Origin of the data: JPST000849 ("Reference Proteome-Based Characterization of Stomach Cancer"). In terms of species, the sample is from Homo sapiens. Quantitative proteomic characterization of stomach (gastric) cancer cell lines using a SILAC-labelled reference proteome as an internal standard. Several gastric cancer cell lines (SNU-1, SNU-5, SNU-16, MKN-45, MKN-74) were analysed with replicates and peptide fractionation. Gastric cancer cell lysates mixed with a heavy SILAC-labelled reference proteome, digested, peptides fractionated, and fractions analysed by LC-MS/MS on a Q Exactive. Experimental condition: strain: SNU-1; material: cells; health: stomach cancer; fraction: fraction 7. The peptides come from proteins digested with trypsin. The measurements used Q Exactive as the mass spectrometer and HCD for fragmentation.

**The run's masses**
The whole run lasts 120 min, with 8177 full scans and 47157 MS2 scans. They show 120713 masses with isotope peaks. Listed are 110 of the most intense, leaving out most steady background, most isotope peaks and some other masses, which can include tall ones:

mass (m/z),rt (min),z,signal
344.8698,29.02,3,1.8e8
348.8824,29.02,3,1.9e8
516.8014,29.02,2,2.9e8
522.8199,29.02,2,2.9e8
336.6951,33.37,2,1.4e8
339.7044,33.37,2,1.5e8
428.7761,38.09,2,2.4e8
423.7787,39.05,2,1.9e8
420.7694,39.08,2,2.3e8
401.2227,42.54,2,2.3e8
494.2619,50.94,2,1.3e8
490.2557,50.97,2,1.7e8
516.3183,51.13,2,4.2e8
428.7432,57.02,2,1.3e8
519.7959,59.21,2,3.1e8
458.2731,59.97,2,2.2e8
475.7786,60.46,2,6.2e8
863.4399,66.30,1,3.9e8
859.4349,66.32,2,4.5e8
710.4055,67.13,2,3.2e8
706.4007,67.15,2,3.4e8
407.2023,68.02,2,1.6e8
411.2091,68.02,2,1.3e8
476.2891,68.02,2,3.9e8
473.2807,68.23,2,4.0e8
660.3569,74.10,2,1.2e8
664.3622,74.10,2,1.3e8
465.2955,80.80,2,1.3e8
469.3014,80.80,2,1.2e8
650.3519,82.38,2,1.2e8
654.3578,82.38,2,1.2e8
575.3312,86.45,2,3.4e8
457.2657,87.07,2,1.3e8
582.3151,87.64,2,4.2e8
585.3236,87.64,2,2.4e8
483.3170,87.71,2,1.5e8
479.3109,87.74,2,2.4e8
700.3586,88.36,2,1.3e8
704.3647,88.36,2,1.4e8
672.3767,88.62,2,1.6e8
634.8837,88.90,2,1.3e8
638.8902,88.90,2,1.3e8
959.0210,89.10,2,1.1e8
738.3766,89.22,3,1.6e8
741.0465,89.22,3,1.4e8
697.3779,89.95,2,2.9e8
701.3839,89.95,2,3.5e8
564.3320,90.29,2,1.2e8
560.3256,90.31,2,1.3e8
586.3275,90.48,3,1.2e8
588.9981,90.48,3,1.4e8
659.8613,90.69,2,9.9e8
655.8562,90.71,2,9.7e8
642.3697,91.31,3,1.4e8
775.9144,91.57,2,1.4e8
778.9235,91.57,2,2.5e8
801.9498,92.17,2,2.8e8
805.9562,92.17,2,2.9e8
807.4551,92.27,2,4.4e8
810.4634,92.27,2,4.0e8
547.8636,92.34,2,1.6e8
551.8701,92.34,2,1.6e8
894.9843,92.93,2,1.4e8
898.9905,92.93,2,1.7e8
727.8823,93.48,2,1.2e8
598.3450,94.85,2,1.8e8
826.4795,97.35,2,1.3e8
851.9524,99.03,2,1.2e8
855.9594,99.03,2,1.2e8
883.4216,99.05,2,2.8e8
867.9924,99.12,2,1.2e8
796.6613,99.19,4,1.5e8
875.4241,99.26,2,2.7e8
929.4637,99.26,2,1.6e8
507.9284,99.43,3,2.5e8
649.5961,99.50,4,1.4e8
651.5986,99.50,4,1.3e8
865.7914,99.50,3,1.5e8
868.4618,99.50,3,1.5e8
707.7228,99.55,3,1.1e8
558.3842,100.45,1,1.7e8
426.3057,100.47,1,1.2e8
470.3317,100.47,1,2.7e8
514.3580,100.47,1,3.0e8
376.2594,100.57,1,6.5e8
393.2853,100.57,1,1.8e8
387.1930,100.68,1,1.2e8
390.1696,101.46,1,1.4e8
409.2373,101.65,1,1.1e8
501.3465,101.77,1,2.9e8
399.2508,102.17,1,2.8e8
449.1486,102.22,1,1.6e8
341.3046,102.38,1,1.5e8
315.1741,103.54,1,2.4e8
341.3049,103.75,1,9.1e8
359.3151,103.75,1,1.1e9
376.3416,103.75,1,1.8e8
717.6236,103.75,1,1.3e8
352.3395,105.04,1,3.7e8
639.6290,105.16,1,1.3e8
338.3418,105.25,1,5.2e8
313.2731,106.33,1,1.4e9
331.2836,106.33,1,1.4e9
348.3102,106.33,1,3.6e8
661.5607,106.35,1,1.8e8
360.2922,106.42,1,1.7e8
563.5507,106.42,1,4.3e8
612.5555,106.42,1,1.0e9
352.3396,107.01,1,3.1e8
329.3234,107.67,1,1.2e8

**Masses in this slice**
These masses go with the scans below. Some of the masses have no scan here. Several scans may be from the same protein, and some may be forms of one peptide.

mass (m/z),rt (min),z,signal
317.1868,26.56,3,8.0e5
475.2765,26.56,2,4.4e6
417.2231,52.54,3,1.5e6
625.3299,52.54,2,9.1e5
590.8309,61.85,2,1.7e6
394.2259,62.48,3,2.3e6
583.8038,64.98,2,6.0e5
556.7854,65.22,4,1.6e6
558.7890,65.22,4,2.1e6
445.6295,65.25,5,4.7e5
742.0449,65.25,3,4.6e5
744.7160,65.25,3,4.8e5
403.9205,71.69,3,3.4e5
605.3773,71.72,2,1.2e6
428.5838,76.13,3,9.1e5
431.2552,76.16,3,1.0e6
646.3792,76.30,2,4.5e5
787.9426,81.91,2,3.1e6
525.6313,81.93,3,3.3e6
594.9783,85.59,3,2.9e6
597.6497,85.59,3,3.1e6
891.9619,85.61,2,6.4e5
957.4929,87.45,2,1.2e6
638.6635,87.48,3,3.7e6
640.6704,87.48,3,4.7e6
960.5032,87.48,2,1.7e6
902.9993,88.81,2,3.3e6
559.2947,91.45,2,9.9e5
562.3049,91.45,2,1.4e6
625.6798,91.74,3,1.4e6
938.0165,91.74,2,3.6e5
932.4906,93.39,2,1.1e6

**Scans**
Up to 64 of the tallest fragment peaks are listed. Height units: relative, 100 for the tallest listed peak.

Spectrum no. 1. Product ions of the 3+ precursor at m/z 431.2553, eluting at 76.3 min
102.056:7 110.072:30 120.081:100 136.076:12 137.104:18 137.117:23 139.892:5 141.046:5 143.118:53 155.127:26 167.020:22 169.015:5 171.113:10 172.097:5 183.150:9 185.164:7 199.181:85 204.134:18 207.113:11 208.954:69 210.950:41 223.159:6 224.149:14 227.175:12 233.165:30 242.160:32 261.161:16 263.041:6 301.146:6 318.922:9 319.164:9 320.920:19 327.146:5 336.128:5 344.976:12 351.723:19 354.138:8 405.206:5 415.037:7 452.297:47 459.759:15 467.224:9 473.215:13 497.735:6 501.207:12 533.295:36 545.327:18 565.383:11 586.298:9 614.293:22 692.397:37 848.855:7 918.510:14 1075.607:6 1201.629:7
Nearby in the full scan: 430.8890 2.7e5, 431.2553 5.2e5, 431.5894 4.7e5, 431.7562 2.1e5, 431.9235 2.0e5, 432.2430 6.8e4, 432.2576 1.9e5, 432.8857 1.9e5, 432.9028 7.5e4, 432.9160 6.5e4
Rank 1: IIFSEHLPLSK(+8) (0.99)
Fragment ions: immonium E at 102.056 | immonium H at 110.072 | immonium F at 120.081 | y1-H2O at 137.117 | y1 at 155.127 | a2 at 199.181 | y2-H2O at 224.149 | b2 at 227.175 | internal IF-CO at 233.165 | y2 at 242.160 | internal IF at 261.161 | internal SEH-H2O at 336.128 | y6 2+ at 351.723 | internal SEH at 354.138 | y4 at 452.297 | y8 2+ at 459.759 | internal SEHL at 467.224 | internal FSEH at 501.207 | y9 2+ at 533.295 | y5 at 565.383 | y8 at 918.510

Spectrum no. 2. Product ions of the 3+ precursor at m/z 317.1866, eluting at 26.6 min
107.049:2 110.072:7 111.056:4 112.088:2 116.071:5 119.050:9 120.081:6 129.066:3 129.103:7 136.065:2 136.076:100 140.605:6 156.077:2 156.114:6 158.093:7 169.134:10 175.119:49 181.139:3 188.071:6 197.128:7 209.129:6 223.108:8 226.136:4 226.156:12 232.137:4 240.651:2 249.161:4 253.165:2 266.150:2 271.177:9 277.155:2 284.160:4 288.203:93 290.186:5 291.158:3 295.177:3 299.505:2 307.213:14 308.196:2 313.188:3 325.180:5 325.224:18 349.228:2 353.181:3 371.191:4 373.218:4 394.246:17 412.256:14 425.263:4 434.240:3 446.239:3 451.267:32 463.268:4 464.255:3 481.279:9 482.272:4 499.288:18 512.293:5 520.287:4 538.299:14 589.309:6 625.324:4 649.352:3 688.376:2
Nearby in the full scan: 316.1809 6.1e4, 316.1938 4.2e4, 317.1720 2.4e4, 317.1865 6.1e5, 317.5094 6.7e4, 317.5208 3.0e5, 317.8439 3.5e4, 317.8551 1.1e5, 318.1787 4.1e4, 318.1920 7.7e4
Rank 1: KPVSSYLR (0.99)
Fragment ions: immonium R-NH3 at 112.088 | immonium Y at 136.076 | y1-NH3 at 158.093 | internal PV-CO at 169.134 | y1 at 175.119 | internal PV at 197.128 | b2-NH3 at 209.129 | y3 2+ at 226.136 | b2 at 226.156 | internal YL-CO at 249.161 | internal PVS-H2O at 266.150 | y2-NH3 at 271.177 | internal YL at 277.155 | internal PVS at 284.160 | y2 at 288.203 | b3-H2O at 307.213 | b3-NH3 at 308.196 | b3 at 325.224 | internal PVSS at 371.191 | b4-H2O at 394.246 | b4 at 412.256 | y3-NH3 at 434.240 | y3 at 451.267 | b5-H2O at 481.279 | b5 at 499.288 | y4-H2O at 520.287 | y4 at 538.299

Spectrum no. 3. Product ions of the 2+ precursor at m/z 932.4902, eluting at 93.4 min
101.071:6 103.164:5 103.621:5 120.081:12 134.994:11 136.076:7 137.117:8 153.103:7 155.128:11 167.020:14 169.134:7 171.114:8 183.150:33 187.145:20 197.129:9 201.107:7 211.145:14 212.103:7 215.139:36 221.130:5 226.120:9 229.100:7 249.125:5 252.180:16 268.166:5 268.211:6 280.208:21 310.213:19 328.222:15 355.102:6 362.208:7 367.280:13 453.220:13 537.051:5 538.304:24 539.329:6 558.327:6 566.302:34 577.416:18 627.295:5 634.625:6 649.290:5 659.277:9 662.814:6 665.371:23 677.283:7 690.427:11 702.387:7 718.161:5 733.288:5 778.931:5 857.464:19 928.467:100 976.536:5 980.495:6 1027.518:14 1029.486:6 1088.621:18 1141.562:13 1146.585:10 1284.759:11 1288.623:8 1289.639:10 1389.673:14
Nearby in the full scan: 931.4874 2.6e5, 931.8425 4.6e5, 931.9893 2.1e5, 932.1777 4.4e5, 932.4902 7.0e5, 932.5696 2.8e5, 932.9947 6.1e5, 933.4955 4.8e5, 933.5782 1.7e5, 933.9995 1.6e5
Rank 1: TLLFTFNVPGSGNTYPK(+8) (0.99)
Fragment ions: immonium F at 120.081 | immonium Y at 136.076 | y1-H2O at 137.117 | y1 at 155.128 | a2 at 187.145 | b2-H2O at 197.129 | b2 at 215.139 | y2 at 252.180 | b3-H2O at 310.213 | b3 at 328.222 | internal LFT at 362.208 | b5-H2O at 558.327 | y9 at 928.467 | y10 at 1027.518 | y11 at 1141.562 | y12 at 1288.623 | y13 at 1389.673

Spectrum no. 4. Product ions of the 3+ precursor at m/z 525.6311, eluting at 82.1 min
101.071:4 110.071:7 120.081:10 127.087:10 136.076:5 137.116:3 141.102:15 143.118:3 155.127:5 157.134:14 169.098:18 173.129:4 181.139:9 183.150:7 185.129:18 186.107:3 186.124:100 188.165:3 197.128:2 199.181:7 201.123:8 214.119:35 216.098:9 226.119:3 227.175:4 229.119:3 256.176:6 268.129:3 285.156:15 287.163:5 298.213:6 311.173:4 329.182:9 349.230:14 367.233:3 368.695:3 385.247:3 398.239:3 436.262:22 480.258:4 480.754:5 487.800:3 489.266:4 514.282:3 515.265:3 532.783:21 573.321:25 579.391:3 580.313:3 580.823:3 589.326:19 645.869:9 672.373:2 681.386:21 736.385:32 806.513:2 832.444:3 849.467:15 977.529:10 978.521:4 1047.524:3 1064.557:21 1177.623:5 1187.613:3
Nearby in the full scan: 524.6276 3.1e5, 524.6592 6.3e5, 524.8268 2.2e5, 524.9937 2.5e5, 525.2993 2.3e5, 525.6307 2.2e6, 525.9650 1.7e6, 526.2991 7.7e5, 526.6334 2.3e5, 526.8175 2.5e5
Rank 1: NVALLSQLYHSPAR(+6) (0.99)
Fragment ions: immonium Q at 101.071 | immonium H at 110.071 | immonium Y at 136.076 | internal PA-CO at 141.102 | internal AL-CO at 157.134 | internal PA at 169.098 | internal LS-CO at 173.129 | y1 at 181.139 | internal AL at 185.129 | a2 at 186.124 | internal LL-CO at 199.181 | internal LS at 201.123 | b2 at 214.119 | internal SQ at 216.098 | internal LL at 227.175 | b3-NH3 at 268.129 | b3 at 285.156 | y5 2+ at 287.163 | internal ALL at 298.213 | internal LSQ-H2O at 311.173 | internal LSQ at 329.182 | y3 at 349.230 | y6 2+ at 368.695 | internal ALLS at 385.247 | b4 at 398.239 | y4 at 436.262 | y8-H2O 2+ at 480.258 | y8-NH3 2+ at 480.754 | y8 2+ at 489.266 | y9 2+ at 532.783 | y5 at 573.321 | y10 2+ at 589.326 | y11 2+ at 645.869 | y12 2+ at 681.386 | y6 at 736.385 | y7-NH3 at 832.444 | y7 at 849.467 | y8 at 977.529 | y9-NH3 at 1047.524 | y9 at 1064.557

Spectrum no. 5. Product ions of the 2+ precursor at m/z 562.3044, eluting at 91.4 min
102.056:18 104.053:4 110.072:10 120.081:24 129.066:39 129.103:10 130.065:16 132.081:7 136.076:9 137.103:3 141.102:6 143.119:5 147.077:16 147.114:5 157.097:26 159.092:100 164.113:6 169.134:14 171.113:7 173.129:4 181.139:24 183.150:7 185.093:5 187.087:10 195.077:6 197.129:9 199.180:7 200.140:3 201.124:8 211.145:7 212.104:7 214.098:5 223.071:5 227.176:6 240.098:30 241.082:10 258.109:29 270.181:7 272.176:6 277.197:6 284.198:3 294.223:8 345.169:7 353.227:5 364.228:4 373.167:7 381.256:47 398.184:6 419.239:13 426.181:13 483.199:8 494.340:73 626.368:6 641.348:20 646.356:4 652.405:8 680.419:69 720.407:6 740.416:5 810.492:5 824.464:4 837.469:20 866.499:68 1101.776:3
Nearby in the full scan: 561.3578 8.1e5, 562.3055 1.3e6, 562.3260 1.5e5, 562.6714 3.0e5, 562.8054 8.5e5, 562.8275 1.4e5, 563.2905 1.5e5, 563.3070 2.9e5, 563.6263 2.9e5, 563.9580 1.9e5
Rank 1: EQWWLSLR(+6) (0.99)
Fragment ions: a1 at 102.056 | immonium W at 159.092 | y1-NH3 at 164.113 | internal LS-CO at 173.129 | y1 at 181.139 | internal LS at 201.124 | b2-H2O at 240.098 | b2-NH3 at 241.082 | b2 at 258.109 | y2-NH3 at 277.197 | y2 at 294.223 | internal WW-CO at 345.169 | y3-NH3 at 364.228 | internal WW at 373.167 | y3 at 381.256 | b3-H2O at 426.181 | y4 at 494.340 | y5 at 680.419 | y6 at 866.499

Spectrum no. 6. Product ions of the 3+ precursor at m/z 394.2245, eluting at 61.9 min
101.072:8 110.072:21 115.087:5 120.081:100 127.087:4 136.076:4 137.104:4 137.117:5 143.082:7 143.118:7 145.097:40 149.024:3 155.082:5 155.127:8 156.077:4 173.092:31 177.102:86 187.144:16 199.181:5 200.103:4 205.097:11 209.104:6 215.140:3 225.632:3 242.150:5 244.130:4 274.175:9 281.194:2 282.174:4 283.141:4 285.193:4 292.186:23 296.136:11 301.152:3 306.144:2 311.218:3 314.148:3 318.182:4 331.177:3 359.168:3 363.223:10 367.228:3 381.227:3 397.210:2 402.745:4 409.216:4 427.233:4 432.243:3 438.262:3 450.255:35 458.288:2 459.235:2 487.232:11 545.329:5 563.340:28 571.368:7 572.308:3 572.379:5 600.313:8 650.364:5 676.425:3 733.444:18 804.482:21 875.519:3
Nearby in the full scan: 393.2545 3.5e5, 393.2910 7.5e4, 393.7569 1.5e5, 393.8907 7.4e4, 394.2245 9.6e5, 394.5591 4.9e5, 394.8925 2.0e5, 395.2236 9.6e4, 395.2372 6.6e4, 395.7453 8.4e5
Rank 1: GFTAAGILSAHK(+8) (0.99)
Fragment ions: immonium H at 110.072 | internal AA-CO at 115.087 | immonium F at 120.081 | y1-H2O at 137.117 | internal AA at 143.082 | internal TA-CO at 145.097 | internal TA-H2O at 155.082 | y1 at 155.127 | internal TA at 173.092 | a2 at 177.102 | internal AAG at 200.103 | b2 at 205.097 | internal AH at 209.104 | y4 2+ at 225.632 | internal AGI at 242.150 | internal TAA at 244.130 | y2-H2O at 274.175 | y5 2+ at 282.174 | y2 at 292.186 | internal SAH at 296.136 | internal TAAG at 301.152 | b3 at 306.144 | b4-H2O at 359.168 | y3 at 363.223 | y7 2+ at 367.228 | y8 2+ at 402.745 | y4-H2O at 432.243 | y9 2+ at 438.262 | y4 at 450.255 | b6-H2O at 487.232 | y5-H2O at 545.329 | y5 at 563.340 | b7-H2O at 600.313 | y6 at 676.425 | y7 at 733.444 | y8 at 804.482 | y9 at 875.519

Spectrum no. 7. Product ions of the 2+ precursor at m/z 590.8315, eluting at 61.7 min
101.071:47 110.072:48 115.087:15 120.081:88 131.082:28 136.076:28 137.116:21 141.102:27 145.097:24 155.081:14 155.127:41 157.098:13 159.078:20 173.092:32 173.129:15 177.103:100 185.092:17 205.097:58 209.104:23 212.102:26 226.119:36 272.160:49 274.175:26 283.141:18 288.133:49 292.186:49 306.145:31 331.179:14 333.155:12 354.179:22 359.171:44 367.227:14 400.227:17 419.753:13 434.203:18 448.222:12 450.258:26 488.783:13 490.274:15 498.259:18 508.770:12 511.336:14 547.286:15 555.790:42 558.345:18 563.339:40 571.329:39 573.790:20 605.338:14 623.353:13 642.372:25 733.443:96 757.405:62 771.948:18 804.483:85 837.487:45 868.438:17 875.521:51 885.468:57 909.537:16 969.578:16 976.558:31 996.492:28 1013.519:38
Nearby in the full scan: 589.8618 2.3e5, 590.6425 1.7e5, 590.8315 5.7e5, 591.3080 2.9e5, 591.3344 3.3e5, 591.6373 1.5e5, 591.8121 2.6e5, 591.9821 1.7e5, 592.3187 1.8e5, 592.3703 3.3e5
Same neutral mass as scan 6, at another charge and at about the same time. Recurring here: that scan's y1, y2, y4, y5, y7, y7 2+, y8 and y9.
Rank 1: GFTAAGILSAHK(+8) (0.99)
Fragment ions: immonium H at 110.072 | immonium F at 120.081 | internal SA-CO at 131.082 | y1-H2O at 137.116 | internal TA-CO at 145.097 | internal TA-H2O at 155.081 | y1 at 155.127 | internal SA at 159.078 | internal TA at 173.092 | a2 at 177.103 | b2 at 205.097 | internal AH at 209.104 | internal LSA at 272.160 | y2-H2O at 274.175 | b3-H2O at 288.133 | y2 at 292.186 | b3 at 306.145 | b4-H2O at 359.171 | y7 2+ at 367.227 | b5 at 448.222 | y4 at 450.258 | y10 2+ at 488.783 | y5 at 563.339 | y7 at 733.443 | y8 at 804.483 | y9 at 875.521 | y10 at 976.558

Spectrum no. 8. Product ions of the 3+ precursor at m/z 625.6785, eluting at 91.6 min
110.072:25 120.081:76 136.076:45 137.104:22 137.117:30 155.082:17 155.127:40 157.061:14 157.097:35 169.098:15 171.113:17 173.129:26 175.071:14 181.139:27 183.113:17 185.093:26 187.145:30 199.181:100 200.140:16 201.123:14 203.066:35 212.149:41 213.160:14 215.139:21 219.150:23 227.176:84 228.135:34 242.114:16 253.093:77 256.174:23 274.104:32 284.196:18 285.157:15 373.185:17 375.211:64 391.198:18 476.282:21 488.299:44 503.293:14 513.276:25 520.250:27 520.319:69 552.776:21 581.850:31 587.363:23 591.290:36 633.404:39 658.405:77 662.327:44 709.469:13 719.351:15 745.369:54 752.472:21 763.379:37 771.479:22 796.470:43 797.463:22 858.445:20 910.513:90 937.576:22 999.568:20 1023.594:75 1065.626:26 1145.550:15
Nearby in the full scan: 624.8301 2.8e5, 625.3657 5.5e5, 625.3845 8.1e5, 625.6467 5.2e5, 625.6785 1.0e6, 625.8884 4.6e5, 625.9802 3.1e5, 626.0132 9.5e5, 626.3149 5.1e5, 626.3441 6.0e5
Rank 1: DHPAVAATLNNLAVLYGK(+8) (0.99)
Fragment ions: immonium H at 110.072 | immonium Y at 136.076 | y1-H2O at 137.117 | y1 at 155.127 | y2 at 212.149 | b2 at 253.093 | internal LAV at 284.196 | b8-H2O 2+ at 373.185 | y3 at 375.211 | y4 at 488.299 | b5 at 520.250 | b11 2+ at 552.776 | y5 at 587.363 | b6 at 591.290 | y6 at 658.405 | b7 at 662.327 | b8-H2O at 745.369 | b8 at 763.379 | y7 at 771.479 | b9-H2O at 858.445 | y9 at 999.568

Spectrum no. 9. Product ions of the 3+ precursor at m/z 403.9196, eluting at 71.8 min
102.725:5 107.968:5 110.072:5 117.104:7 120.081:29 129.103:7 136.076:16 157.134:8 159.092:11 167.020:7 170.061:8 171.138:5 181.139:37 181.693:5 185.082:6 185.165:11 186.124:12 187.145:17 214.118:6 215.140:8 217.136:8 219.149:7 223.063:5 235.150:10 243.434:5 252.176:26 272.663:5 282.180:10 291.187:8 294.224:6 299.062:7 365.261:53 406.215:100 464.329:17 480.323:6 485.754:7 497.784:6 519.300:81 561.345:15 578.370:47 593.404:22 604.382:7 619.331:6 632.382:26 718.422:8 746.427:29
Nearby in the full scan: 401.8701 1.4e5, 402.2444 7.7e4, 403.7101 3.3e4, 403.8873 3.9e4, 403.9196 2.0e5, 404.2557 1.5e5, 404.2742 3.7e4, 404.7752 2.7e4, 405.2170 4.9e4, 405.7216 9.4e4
Rank 1: R(+6)QDLLNVLAR(+6) (0.99)
Fragment ions: y1 at 181.139 | internal NV-CO at 186.124 | internal NV at 214.118 | y2-NH3 at 235.150 | y2 at 252.176 | b2 at 291.187 | y3 at 365.261 | b3 at 406.215 | y4 at 464.329 | b4 at 519.300 | y5-NH3 at 561.345 | y5 at 578.370 | b5 at 632.382 | b6 at 746.427

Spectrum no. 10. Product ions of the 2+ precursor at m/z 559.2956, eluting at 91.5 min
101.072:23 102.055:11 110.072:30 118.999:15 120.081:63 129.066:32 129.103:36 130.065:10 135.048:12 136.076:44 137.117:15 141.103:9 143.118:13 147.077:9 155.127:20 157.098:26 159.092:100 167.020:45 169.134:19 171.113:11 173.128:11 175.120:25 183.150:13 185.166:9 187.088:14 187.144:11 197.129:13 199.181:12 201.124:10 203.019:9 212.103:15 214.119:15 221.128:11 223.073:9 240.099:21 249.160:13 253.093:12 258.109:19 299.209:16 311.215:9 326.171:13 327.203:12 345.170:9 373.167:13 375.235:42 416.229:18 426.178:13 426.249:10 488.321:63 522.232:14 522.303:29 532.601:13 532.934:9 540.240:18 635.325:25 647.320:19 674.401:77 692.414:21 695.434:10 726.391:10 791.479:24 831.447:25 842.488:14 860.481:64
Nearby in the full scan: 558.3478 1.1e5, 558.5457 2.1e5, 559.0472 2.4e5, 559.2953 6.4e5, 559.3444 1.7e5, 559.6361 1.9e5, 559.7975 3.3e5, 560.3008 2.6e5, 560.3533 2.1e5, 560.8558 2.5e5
Against scan 5, the neutral mass is about 6.02 Da lighter. The peaks in common include that scan's b2. Moved by the same mass: scan 5's y1 to 175.120, y3 to 375.235, y4 to 488.321, y5 to 674.401, y6 to 860.481.
Rank 1: EQWWLSLR (0.99)
Fragment ions: immonium Q at 101.072 | a1 at 102.055 | immonium W at 159.092 | y1 at 175.120 | b2-H2O at 240.099 | b2 at 258.109 | y3 at 375.235 | b3-H2O at 426.178 | y4 at 488.321 | y5 at 674.401 | y6 at 860.481

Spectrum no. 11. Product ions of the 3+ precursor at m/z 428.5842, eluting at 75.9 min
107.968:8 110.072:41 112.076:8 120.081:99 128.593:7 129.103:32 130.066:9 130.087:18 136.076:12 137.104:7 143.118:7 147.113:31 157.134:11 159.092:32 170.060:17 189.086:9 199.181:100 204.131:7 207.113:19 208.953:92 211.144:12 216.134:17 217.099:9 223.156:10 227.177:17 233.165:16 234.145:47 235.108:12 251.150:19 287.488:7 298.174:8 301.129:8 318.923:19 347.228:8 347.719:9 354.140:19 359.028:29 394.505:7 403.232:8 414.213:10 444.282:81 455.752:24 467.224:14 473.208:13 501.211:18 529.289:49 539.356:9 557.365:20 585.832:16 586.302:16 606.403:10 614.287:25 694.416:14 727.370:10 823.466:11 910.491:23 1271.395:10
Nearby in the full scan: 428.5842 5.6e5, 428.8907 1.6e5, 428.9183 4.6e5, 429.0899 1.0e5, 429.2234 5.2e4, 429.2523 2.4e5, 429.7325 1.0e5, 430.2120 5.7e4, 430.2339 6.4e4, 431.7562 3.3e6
Compared with scan 1, the neutral mass is about 8.01 Da lighter. Shared peaks include scan 1's b2. Shifted by that mass, divided by the ion's charge: scan 1's y1 to 147.113, y2 to 234.145, y4 to 444.282, y5 to 557.365, y6 2+ to 347.719.
Rank 1: IIFSEHLPLSK (0.99)
Fragment ions: immonium H at 110.072 | immonium F at 120.081 | y1-H2O at 129.103 | y1-NH3 at 130.087 | y1 at 147.113 | a2 at 199.181 | internal FS-CO at 207.113 | internal LP at 211.144 | y2-H2O at 216.134 | internal FS-H2O at 217.099 | internal HL-CO at 223.156 | b2 at 227.177 | y2 at 234.145 | internal FS at 235.108 | internal HL at 251.150 | internal PLS at 298.174 | y3 at 347.228 | y6 2+ at 347.719 | internal SEH at 354.140 | y7-H2O 2+ at 403.232 | y4 at 444.282 | y8 2+ at 455.752 | internal SEHL at 467.224 | internal FSEH at 501.211 | y9 2+ at 529.289 | y5-H2O at 539.356 | y5 at 557.365 | y10 2+ at 585.832 | y6 at 694.416 | b6 at 727.370 | y7 at 823.466 | y8 at 910.491

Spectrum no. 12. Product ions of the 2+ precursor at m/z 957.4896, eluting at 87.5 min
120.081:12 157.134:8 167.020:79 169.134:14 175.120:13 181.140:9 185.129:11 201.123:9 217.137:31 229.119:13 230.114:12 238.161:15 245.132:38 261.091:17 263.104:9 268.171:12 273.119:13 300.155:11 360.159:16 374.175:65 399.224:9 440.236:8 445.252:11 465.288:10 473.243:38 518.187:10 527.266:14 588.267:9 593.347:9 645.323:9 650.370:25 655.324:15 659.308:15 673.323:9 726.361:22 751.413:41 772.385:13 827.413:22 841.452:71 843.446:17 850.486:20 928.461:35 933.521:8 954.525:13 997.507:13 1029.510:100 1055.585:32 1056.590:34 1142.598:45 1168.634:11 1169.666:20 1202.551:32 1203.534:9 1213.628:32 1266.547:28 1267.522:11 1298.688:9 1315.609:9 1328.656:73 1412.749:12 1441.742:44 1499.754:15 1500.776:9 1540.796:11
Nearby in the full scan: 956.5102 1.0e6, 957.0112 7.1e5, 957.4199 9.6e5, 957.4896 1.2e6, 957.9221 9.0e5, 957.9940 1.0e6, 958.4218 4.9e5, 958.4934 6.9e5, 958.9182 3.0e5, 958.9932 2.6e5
Rank 1: IMEVIDAITTTAQSHQR (0.99)
Fragment ions: internal AI-CO at 157.134 | y1 at 175.120 | internal AI at 185.129 | internal EV-CO at 201.123 | a2 at 217.137 | internal EV at 229.119 | b2 at 245.132 | internal ME at 261.091 | internal IDA at 300.155 | internal MEV at 360.159 | b3 at 374.175 | internal VIDA at 399.224 | y3 at 440.236 | b4 at 473.243 | y4 at 527.266 | y5 at 655.324 | y6 at 726.361 | b7 at 772.385 | y7 at 827.413 | y8 at 928.461 | y9 at 1029.510 | y10 at 1142.598 | y11 at 1213.628 | y12 at 1328.656 | y13 at 1441.742 | y14 at 1540.796

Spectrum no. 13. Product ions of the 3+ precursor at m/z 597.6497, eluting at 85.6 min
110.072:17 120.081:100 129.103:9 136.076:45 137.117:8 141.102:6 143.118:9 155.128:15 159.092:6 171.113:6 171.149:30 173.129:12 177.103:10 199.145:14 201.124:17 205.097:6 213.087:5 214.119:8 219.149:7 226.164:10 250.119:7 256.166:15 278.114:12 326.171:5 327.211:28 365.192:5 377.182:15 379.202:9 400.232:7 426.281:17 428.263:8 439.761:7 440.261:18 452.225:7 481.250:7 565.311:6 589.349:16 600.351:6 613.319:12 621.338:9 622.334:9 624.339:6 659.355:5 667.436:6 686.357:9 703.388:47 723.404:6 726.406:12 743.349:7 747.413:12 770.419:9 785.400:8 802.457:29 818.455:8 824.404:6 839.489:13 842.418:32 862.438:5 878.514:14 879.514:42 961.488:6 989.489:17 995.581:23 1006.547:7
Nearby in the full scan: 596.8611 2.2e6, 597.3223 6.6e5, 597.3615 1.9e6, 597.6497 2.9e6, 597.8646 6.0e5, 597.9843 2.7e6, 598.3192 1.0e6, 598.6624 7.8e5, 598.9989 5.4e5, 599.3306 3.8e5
Rank 1: VAGHSLGYGFVNYVTAK(+8) (0.99)
Fragment ions: immonium H at 110.072 | immonium F at 120.081 | immonium Y at 136.076 | y1-H2O at 137.117 | a2 at 143.118 | y1 at 155.128 | b2 at 171.113 | internal SL-CO at 173.129 | internal GF-CO at 177.103 | internal SL at 201.124 | internal GF at 205.097 | internal VN at 214.119 | y2 at 226.164 | internal NY-CO at 250.119 | internal NY at 278.114 | y3 at 327.211 | b4 at 365.192 | internal VNY at 377.182 | y4 at 426.281 | b5 at 452.225 | b6 at 565.311 | y5 at 589.349 | b7 at 622.334 | y6-NH3 at 686.357 | y6 at 703.388 | b8 at 785.400 | y7 at 802.457 | b9-H2O at 824.404 | b9 at 842.418 | a10 at 961.488 | b10 at 989.489 | y9 at 1006.547

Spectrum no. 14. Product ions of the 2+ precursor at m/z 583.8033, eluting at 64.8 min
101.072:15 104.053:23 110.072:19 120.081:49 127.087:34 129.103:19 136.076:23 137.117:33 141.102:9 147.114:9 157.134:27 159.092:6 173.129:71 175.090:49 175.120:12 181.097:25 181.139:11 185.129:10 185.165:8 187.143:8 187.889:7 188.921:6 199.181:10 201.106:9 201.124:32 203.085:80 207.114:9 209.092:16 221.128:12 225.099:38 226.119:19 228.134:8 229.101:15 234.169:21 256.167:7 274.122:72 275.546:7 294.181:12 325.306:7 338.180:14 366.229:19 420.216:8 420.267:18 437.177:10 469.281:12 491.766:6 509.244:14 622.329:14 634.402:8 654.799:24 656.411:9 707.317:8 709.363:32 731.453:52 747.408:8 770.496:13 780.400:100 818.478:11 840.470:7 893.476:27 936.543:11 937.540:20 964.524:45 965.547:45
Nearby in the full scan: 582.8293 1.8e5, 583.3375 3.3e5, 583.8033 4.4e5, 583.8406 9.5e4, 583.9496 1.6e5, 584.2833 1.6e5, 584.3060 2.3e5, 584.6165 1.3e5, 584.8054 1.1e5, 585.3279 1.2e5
Rank 1: AMAIASLNGYR (0.99)
Fragment ions: immonium M at 104.053 | immonium Y at 136.076 | a2 at 175.090 | y1 at 175.120 | b2 at 203.085 | internal AIA at 256.167 | b3 at 274.122 | y2 at 338.180 | y4 at 509.244 | y5 at 622.329 | y6 at 709.363 | y7 at 780.400 | y8 at 893.476 | y9 at 964.524

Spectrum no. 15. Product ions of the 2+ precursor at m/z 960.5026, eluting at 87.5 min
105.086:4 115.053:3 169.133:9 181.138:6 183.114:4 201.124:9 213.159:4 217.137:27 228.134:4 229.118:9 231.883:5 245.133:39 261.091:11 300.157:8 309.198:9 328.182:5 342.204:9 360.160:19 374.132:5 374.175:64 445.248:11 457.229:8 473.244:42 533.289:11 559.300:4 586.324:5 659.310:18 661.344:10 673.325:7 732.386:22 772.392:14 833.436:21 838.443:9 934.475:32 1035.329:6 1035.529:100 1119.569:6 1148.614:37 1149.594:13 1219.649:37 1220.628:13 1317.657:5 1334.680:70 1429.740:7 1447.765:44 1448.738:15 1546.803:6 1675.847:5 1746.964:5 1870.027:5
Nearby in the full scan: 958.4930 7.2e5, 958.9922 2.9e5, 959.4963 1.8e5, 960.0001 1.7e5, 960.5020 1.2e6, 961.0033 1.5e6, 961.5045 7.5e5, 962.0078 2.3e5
Compared with scan 12, the neutral mass is about 6.03 Da heavier. Recurring here: that scan's b2, b3, b4 and b7. Shifted by that mass: scan 12's y4 to 533.289, y5 to 661.344, y6 to 732.386, y7 to 833.436, y8 to 934.475.
Rank 1: IMEVIDAITTTAQSHQR(+6) (0.99)
Fragment ions: y1 at 181.138 | internal EV-CO at 201.124 | internal VI at 213.159 | a2 at 217.137 | internal EV at 229.118 | b2 at 245.133 | internal ME at 261.091 | internal IDA at 300.157 | y2 at 309.198 | internal EVI at 342.204 | internal MEV at 360.160 | b3 at 374.175 | a4 at 445.248 | internal EVID at 457.229 | b4 at 473.244 | y4 at 533.289 | b5 at 586.324 | y5 at 661.344 | y6 at 732.386 | b7 at 772.392 | y7 at 833.436 | y15 2+ at 838.443 | y8 at 934.475 | y9 at 1035.529 | y10 at 1148.614 | y11 at 1219.649 | y12-NH3 at 1317.657 | y12 at 1334.680 | y13-H2O at 1429.740 | y13 at 1447.765

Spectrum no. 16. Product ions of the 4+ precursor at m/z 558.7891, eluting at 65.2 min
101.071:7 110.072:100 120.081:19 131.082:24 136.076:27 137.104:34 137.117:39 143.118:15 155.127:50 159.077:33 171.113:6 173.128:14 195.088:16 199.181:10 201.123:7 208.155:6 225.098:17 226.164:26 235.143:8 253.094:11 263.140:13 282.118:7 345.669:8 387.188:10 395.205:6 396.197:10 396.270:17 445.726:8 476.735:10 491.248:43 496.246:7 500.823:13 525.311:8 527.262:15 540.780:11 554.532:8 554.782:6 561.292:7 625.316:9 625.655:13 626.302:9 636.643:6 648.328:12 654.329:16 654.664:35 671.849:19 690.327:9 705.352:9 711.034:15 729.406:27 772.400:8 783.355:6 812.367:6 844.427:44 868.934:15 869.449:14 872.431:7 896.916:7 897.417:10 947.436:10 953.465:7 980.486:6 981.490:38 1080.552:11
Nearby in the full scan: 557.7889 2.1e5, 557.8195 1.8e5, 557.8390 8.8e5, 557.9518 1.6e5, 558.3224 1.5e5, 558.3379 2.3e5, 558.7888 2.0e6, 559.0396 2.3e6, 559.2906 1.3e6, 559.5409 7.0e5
Rank 1: TGISHGHTVYVVHDGFEGLAK(+8) (0.99)
Fragment ions: immonium H at 110.072 | immonium F at 120.081 | a2 at 131.082 | immonium Y at 136.076 | y1-H2O at 137.117 | internal GI-CO at 143.118 | y1 at 155.127 | b2 at 159.077 | internal GI at 171.113 | internal IS-CO at 173.128 | internal HG at 195.088 | internal IS at 201.123 | y2-H2O at 208.155 | internal SH at 225.098 | y2 at 226.164 | internal VY-CO at 235.143 | internal HD at 253.094 | internal VY at 263.140 | internal SHG at 282.118 | b7 2+ at 345.669 | b8-H2O 2+ at 387.188 | internal GISH at 395.205 | b8 2+ at 396.197 | y4 at 396.270 | b9 2+ at 445.726 | y9 2+ at 491.248 | b5 at 496.246 | y5 at 525.311 | b10 2+ at 527.262 | y10 2+ at 540.780 | p-NH3 4+ at 554.532 | p-NH3 4+ 13C at 554.782 | y17 3+ at 625.316 | y17 3+ 13C at 625.655 | y18 3+ at 654.329 | y18 3+ 13C at 654.664 | y12 2+ at 671.849 | b7 at 690.327 | y20 3+ at 711.034 | y7 at 729.406 | y8 at 844.427 | y16 2+ at 868.934 | b9-H2O at 872.431 | b18 2+ at 947.436 | y9 at 981.490 | y10 at 1080.552

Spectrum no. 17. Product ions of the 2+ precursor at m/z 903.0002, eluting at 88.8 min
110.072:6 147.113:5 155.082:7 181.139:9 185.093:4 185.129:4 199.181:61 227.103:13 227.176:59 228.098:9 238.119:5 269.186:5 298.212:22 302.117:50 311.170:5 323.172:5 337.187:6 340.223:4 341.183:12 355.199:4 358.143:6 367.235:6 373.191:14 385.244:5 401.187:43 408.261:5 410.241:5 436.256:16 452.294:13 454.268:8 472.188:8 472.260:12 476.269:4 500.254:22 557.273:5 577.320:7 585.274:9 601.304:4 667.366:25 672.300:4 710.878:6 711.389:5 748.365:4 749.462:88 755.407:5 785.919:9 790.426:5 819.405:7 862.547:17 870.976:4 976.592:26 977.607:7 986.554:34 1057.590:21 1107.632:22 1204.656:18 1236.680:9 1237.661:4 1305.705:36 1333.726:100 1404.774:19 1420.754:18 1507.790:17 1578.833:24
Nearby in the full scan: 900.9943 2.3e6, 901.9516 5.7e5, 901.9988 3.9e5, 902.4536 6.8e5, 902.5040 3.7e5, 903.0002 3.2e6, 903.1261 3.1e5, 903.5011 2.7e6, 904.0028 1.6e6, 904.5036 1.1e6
Rank 1: IIASSPEMNLPTVSALR(+6) (0.99)
Fragment ions: y1 at 181.139 | internal SP at 185.093 | internal IA at 185.129 | a2 at 199.181 | internal PE at 227.103 | b2 at 227.176 | b3 at 298.212 | internal PEM at 358.143 | b4-H2O at 367.235 | b4 at 385.244 | y4 at 452.294 | b5-H2O at 454.268 | internal PEMN at 472.188 | internal PEMNL at 585.274 | y12 2+ at 667.366 | y13 2+ at 710.878 | y7 at 749.462 | y8 at 862.547 | y9 at 976.592 | y10 at 1107.632 | y11 at 1236.680 | y12 at 1333.726 | y13 at 1420.754 | y14 at 1507.790 | y15 at 1578.833

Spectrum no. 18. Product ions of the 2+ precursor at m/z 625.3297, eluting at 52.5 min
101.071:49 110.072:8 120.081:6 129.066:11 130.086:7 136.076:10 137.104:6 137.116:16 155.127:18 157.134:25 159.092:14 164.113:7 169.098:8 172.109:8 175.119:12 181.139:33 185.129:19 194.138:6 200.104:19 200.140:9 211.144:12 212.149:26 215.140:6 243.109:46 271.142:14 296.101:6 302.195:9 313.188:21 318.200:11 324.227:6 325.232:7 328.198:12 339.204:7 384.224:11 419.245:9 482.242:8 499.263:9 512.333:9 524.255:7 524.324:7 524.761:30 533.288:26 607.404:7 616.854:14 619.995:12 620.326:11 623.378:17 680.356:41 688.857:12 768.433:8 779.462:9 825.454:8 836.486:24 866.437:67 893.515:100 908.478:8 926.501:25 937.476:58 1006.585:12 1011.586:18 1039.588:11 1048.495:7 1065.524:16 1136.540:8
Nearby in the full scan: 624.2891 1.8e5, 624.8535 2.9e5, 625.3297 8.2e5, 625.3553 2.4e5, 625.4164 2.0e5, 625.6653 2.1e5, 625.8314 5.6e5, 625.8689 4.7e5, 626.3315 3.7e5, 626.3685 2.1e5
Rank 1: LAQAWFNTHR(+6) (0.99)
Fragment ions: immonium Q at 101.071 | immonium H at 110.072 | immonium F at 120.081 | a2 at 157.134 | immonium W at 159.092 | y1-NH3 at 164.113 | y1 at 181.139 | b2 at 185.129 | internal AQA at 271.142 | b3 at 313.188 | y2 at 318.200 | b4 at 384.224 | y3 at 419.245 | y8-NH3 2+ at 524.761 | y4 at 533.288 | y5 at 680.356 | y6 at 866.437 | y7 at 937.476 | y8-NH3 at 1048.495 | y8 at 1065.524

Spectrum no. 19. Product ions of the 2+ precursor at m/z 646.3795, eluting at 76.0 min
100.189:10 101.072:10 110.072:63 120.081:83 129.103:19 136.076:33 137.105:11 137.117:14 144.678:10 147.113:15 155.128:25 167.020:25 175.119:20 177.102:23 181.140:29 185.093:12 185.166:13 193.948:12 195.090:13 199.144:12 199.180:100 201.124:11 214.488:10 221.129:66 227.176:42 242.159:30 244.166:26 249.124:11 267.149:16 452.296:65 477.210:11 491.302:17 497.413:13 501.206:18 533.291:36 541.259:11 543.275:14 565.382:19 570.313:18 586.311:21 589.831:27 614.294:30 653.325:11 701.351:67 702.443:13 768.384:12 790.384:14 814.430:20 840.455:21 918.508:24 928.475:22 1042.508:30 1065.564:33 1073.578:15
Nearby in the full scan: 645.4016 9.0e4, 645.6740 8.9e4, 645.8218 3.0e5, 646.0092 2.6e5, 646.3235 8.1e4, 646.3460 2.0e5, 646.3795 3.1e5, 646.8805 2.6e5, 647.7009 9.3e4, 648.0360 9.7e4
The same neutral mass as scan 1, at another charge and at about the same time. The peaks in common include scan 1's b2, y1, y2, y4, y5, y8 and y9 2+.
Rank 1: IIFSEHLPLSK(+8) (0.99)
Fragment ions: immonium H at 110.072 | immonium F at 120.081 | y1-H2O at 137.117 | y1 at 155.128 | a2 at 199.180 | internal LS at 201.124 | b2 at 227.176 | y2 at 242.159 | y4 at 452.296 | internal FSEH at 501.206 | y9 2+ at 533.291 | y5 at 565.382 | y10 2+ at 589.831 | y6 at 702.443 | b7 at 840.455 | y8 at 918.508 | y9 at 1065.564

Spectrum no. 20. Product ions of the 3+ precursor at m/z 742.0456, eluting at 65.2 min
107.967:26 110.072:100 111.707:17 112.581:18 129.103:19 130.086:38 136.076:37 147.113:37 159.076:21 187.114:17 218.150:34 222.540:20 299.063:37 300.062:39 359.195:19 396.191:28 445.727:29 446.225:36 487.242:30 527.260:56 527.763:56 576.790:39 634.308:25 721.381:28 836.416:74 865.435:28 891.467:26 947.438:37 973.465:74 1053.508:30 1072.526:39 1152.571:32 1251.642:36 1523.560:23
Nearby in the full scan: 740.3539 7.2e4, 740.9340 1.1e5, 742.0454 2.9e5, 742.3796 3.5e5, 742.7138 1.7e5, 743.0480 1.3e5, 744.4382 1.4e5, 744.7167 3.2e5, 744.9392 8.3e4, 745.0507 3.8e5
Against scan 16, the neutral mass is about 8.01 Da lighter. Shared peaks include scan 16's b2, b8 2+, b9 2+, b10 2+ and b18 2+. Moved by the same mass: that scan's y1 to 147.113, y2 to 218.150, y7 to 721.381, y8 to 836.416, y9 to 973.465.
Rank 1: TGISHGHTVYVVHDGFEGLAK (0.99)
Fragment ions: immonium H at 110.072 | y1-H2O at 129.103 | y1-NH3 at 130.086 | immonium Y at 136.076 | y1 at 147.113 | b2 at 159.076 | y2 at 218.150 | b4 at 359.195 | b8 2+ at 396.191 | b9 2+ at 445.727 | y9 2+ at 487.242 | b10 2+ at 527.260 | y10-H2O 2+ at 527.763 | b11 2+ at 576.790 | y7 at 721.381 | y8 at 836.416 | b18 2+ at 947.438 | y9 at 973.465 | b10 at 1053.508 | y10 at 1072.526 | b11 at 1152.571 | b12 at 1251.642

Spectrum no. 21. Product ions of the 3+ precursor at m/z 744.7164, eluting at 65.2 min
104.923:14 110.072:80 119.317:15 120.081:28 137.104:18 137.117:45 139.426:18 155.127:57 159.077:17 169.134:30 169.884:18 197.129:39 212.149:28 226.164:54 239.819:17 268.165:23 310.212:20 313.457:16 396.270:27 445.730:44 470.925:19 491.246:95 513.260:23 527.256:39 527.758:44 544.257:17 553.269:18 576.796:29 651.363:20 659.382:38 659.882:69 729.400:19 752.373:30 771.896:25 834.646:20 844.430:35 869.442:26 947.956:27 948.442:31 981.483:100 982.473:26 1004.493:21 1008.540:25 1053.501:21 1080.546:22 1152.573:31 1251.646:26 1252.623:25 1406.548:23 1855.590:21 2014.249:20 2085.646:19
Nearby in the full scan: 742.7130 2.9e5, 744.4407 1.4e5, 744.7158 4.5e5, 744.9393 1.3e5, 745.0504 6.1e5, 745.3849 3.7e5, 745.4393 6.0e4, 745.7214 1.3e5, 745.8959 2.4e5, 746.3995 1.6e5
The same neutral mass as scan 16, in a different charge state and at about the same time. The peaks in common include scan 16's y1, y2, y4, y7, y8, y9, y9 2+ and y10.
Rank 1: TGISHGHTVYVVHDGFEGLAK(+8) (0.99)
Fragment ions: immonium H at 110.072 | immonium F at 120.081 | y1-H2O at 137.117 | y1 at 155.127 | b2 at 159.077 | y2 at 226.164 | y4 at 396.270 | b9 2+ at 445.730 | y9 2+ at 491.246 | b10 2+ at 527.256 | b10 2+ 13C at 527.758 | b6 at 553.269 | b11 2+ at 576.796 | y7 at 729.400 | b14 2+ at 752.373 | y14 2+ at 771.896 | y8 at 844.430 | y9 at 981.483 | b10 at 1053.501 | y10 at 1080.546 | b11 at 1152.573 | b12 at 1251.646

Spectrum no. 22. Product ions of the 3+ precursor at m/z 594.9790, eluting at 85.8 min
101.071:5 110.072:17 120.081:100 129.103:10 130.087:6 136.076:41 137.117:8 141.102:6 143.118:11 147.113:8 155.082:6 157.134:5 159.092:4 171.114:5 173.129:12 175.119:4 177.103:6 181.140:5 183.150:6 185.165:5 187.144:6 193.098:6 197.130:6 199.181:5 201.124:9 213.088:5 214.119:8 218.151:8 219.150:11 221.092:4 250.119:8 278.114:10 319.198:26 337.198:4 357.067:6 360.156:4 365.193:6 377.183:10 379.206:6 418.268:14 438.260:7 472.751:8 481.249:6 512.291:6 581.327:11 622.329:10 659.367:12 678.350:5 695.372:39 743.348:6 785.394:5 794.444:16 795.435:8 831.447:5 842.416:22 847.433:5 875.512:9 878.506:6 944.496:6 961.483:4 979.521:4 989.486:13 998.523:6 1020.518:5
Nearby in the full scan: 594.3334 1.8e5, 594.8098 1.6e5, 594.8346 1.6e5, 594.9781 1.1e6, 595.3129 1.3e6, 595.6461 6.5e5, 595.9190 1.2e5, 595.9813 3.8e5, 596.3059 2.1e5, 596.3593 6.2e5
Relative to scan 13, the neutral mass is about 8.01 Da lighter. Recurring here: scan 13's b2, b4, b7, b8, b9 and b10. Shifted by that mass: that scan's y1 to 147.113, y2 to 218.151, y3 to 319.198, y4 to 418.268, y5 to 581.327.
Rank 1: VAGHSLGYGFVNYVTAK (0.99)
Fragment ions: immonium H at 110.072 | immonium F at 120.081 | y1-H2O at 129.103 | y1-NH3 at 130.087 | immonium Y at 136.076 | a2 at 143.118 | y1 at 147.113 | b2 at 171.114 | internal GY-CO at 193.098 | y2-NH3 at 201.124 | internal VN at 214.119 | y2 at 218.151 | internal GY at 221.092 | internal NY-CO at 250.119 | internal NY at 278.114 | y3 at 319.198 | a4 at 337.198 | b4 at 365.193 | internal VNY at 377.183 | y4 at 418.268 | y5 at 581.327 | b7 at 622.329 | y6-NH3 at 678.350 | y6 at 695.372 | b8 at 785.394 | y7 at 794.444 | b9 at 842.416 | a10 at 961.483 | b10 at 989.486 | y9 at 998.523

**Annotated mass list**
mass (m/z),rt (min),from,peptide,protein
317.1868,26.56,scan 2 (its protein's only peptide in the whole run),KPVSSYLR,TFAM (rests on one peptide)
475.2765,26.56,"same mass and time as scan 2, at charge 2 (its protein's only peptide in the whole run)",KPVSSYLR,TFAM (rests on one peptide)
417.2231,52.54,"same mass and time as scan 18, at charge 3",LAQAWFNTHR(+6),CCDC47
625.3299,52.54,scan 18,LAQAWFNTHR(+6),CCDC47
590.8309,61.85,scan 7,GFTAAGILSAHK(+8),PYCR2
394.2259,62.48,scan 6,GFTAAGILSAHK(+8),PYCR2
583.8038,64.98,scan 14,AMAIASLNGYR,ELAVL1 (or a close relative)
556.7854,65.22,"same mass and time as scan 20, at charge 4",TGISHGHTVYVVHDGFEGLAK,PFKL
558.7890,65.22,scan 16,TGISHGHTVYVVHDGFEGLAK(+8),PFKL
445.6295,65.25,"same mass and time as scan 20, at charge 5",TGISHGHTVYVVHDGFEGLAK,PFKL
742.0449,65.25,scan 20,TGISHGHTVYVVHDGFEGLAK,PFKL
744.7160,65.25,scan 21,TGISHGHTVYVVHDGFEGLAK(+8),PFKL
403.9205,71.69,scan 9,R(+6)QDLLNVLAR(+6),CCDC47
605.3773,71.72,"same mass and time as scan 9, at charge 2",R(+6)QDLLNVLAR(+6),CCDC47
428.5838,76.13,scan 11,IIFSEHLPLSK,DIS3
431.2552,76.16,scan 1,IIFSEHLPLSK(+8),DIS3
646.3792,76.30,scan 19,IIFSEHLPLSK(+8),DIS3
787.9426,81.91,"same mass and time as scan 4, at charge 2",NVALLSQLYHSPAR(+6),ELAVL1
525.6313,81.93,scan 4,NVALLSQLYHSPAR(+6),ELAVL1
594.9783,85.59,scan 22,VAGHSLGYGFVNYVTAK,ELAVL1
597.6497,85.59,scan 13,VAGHSLGYGFVNYVTAK(+8),ELAVL1
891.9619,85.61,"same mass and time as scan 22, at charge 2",VAGHSLGYGFVNYVTAK,ELAVL1
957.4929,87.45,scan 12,IMEVIDAITTTAQSHQR,PFKL
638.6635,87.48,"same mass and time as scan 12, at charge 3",IMEVIDAITTTAQSHQR,PFKL
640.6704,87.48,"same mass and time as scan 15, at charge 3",IMEVIDAITTTAQSHQR(+6),PFKL
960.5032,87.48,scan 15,IMEVIDAITTTAQSHQR(+6),PFKL
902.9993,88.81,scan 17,IIASSPEMNLPTVSALR(+6),PYCR2
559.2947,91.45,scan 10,EQWWLSLR,PFKL
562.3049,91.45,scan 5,EQWWLSLR(+6),PFKL
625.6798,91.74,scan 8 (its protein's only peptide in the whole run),DHPAVAATLNNLAVLYGK(+8),KLC1 (or a close relative) (rests on one peptide)
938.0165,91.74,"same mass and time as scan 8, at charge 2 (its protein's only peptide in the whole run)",DHPAVAATLNNLAVLYGK(+8),KLC1 (or a close relative) (rests on one peptide)
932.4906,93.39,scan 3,TLLFTFNVPGSGNTYPK(+8),CCDC47

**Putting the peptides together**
- Scans 3, 9 and 18: 3 peptides of PAT complex subunit CCDC47 (CCDC47, Q96A33). These scans cover residues 163-172, 227-236 and 358-374 of its 483 residues.
- Scans 4, 13, 14 and 22: 3 peptides of ELAV-like protein 1 (ELAVL1, Q15717). These scans cover residues 56-72, 192-205 and 299-309 of its 326 residues. 1 of the peptides could also come from a close relative.
- Scans 5, 10, 12, 15, 16, 20 and 21: 3 peptides of ATP-dependent 6-phosphofructokinase, liver type (PFKL, P17858). These scans cover residues 185-201, 424-444 and 738-745 of its 780 residues.
- Scans 6, 7 and 17: 2 peptides of Pyrroline-5-carboxylate reductase 2 (PYCR2, Q96C36). These scans cover residues 18-46 of its 320 residues.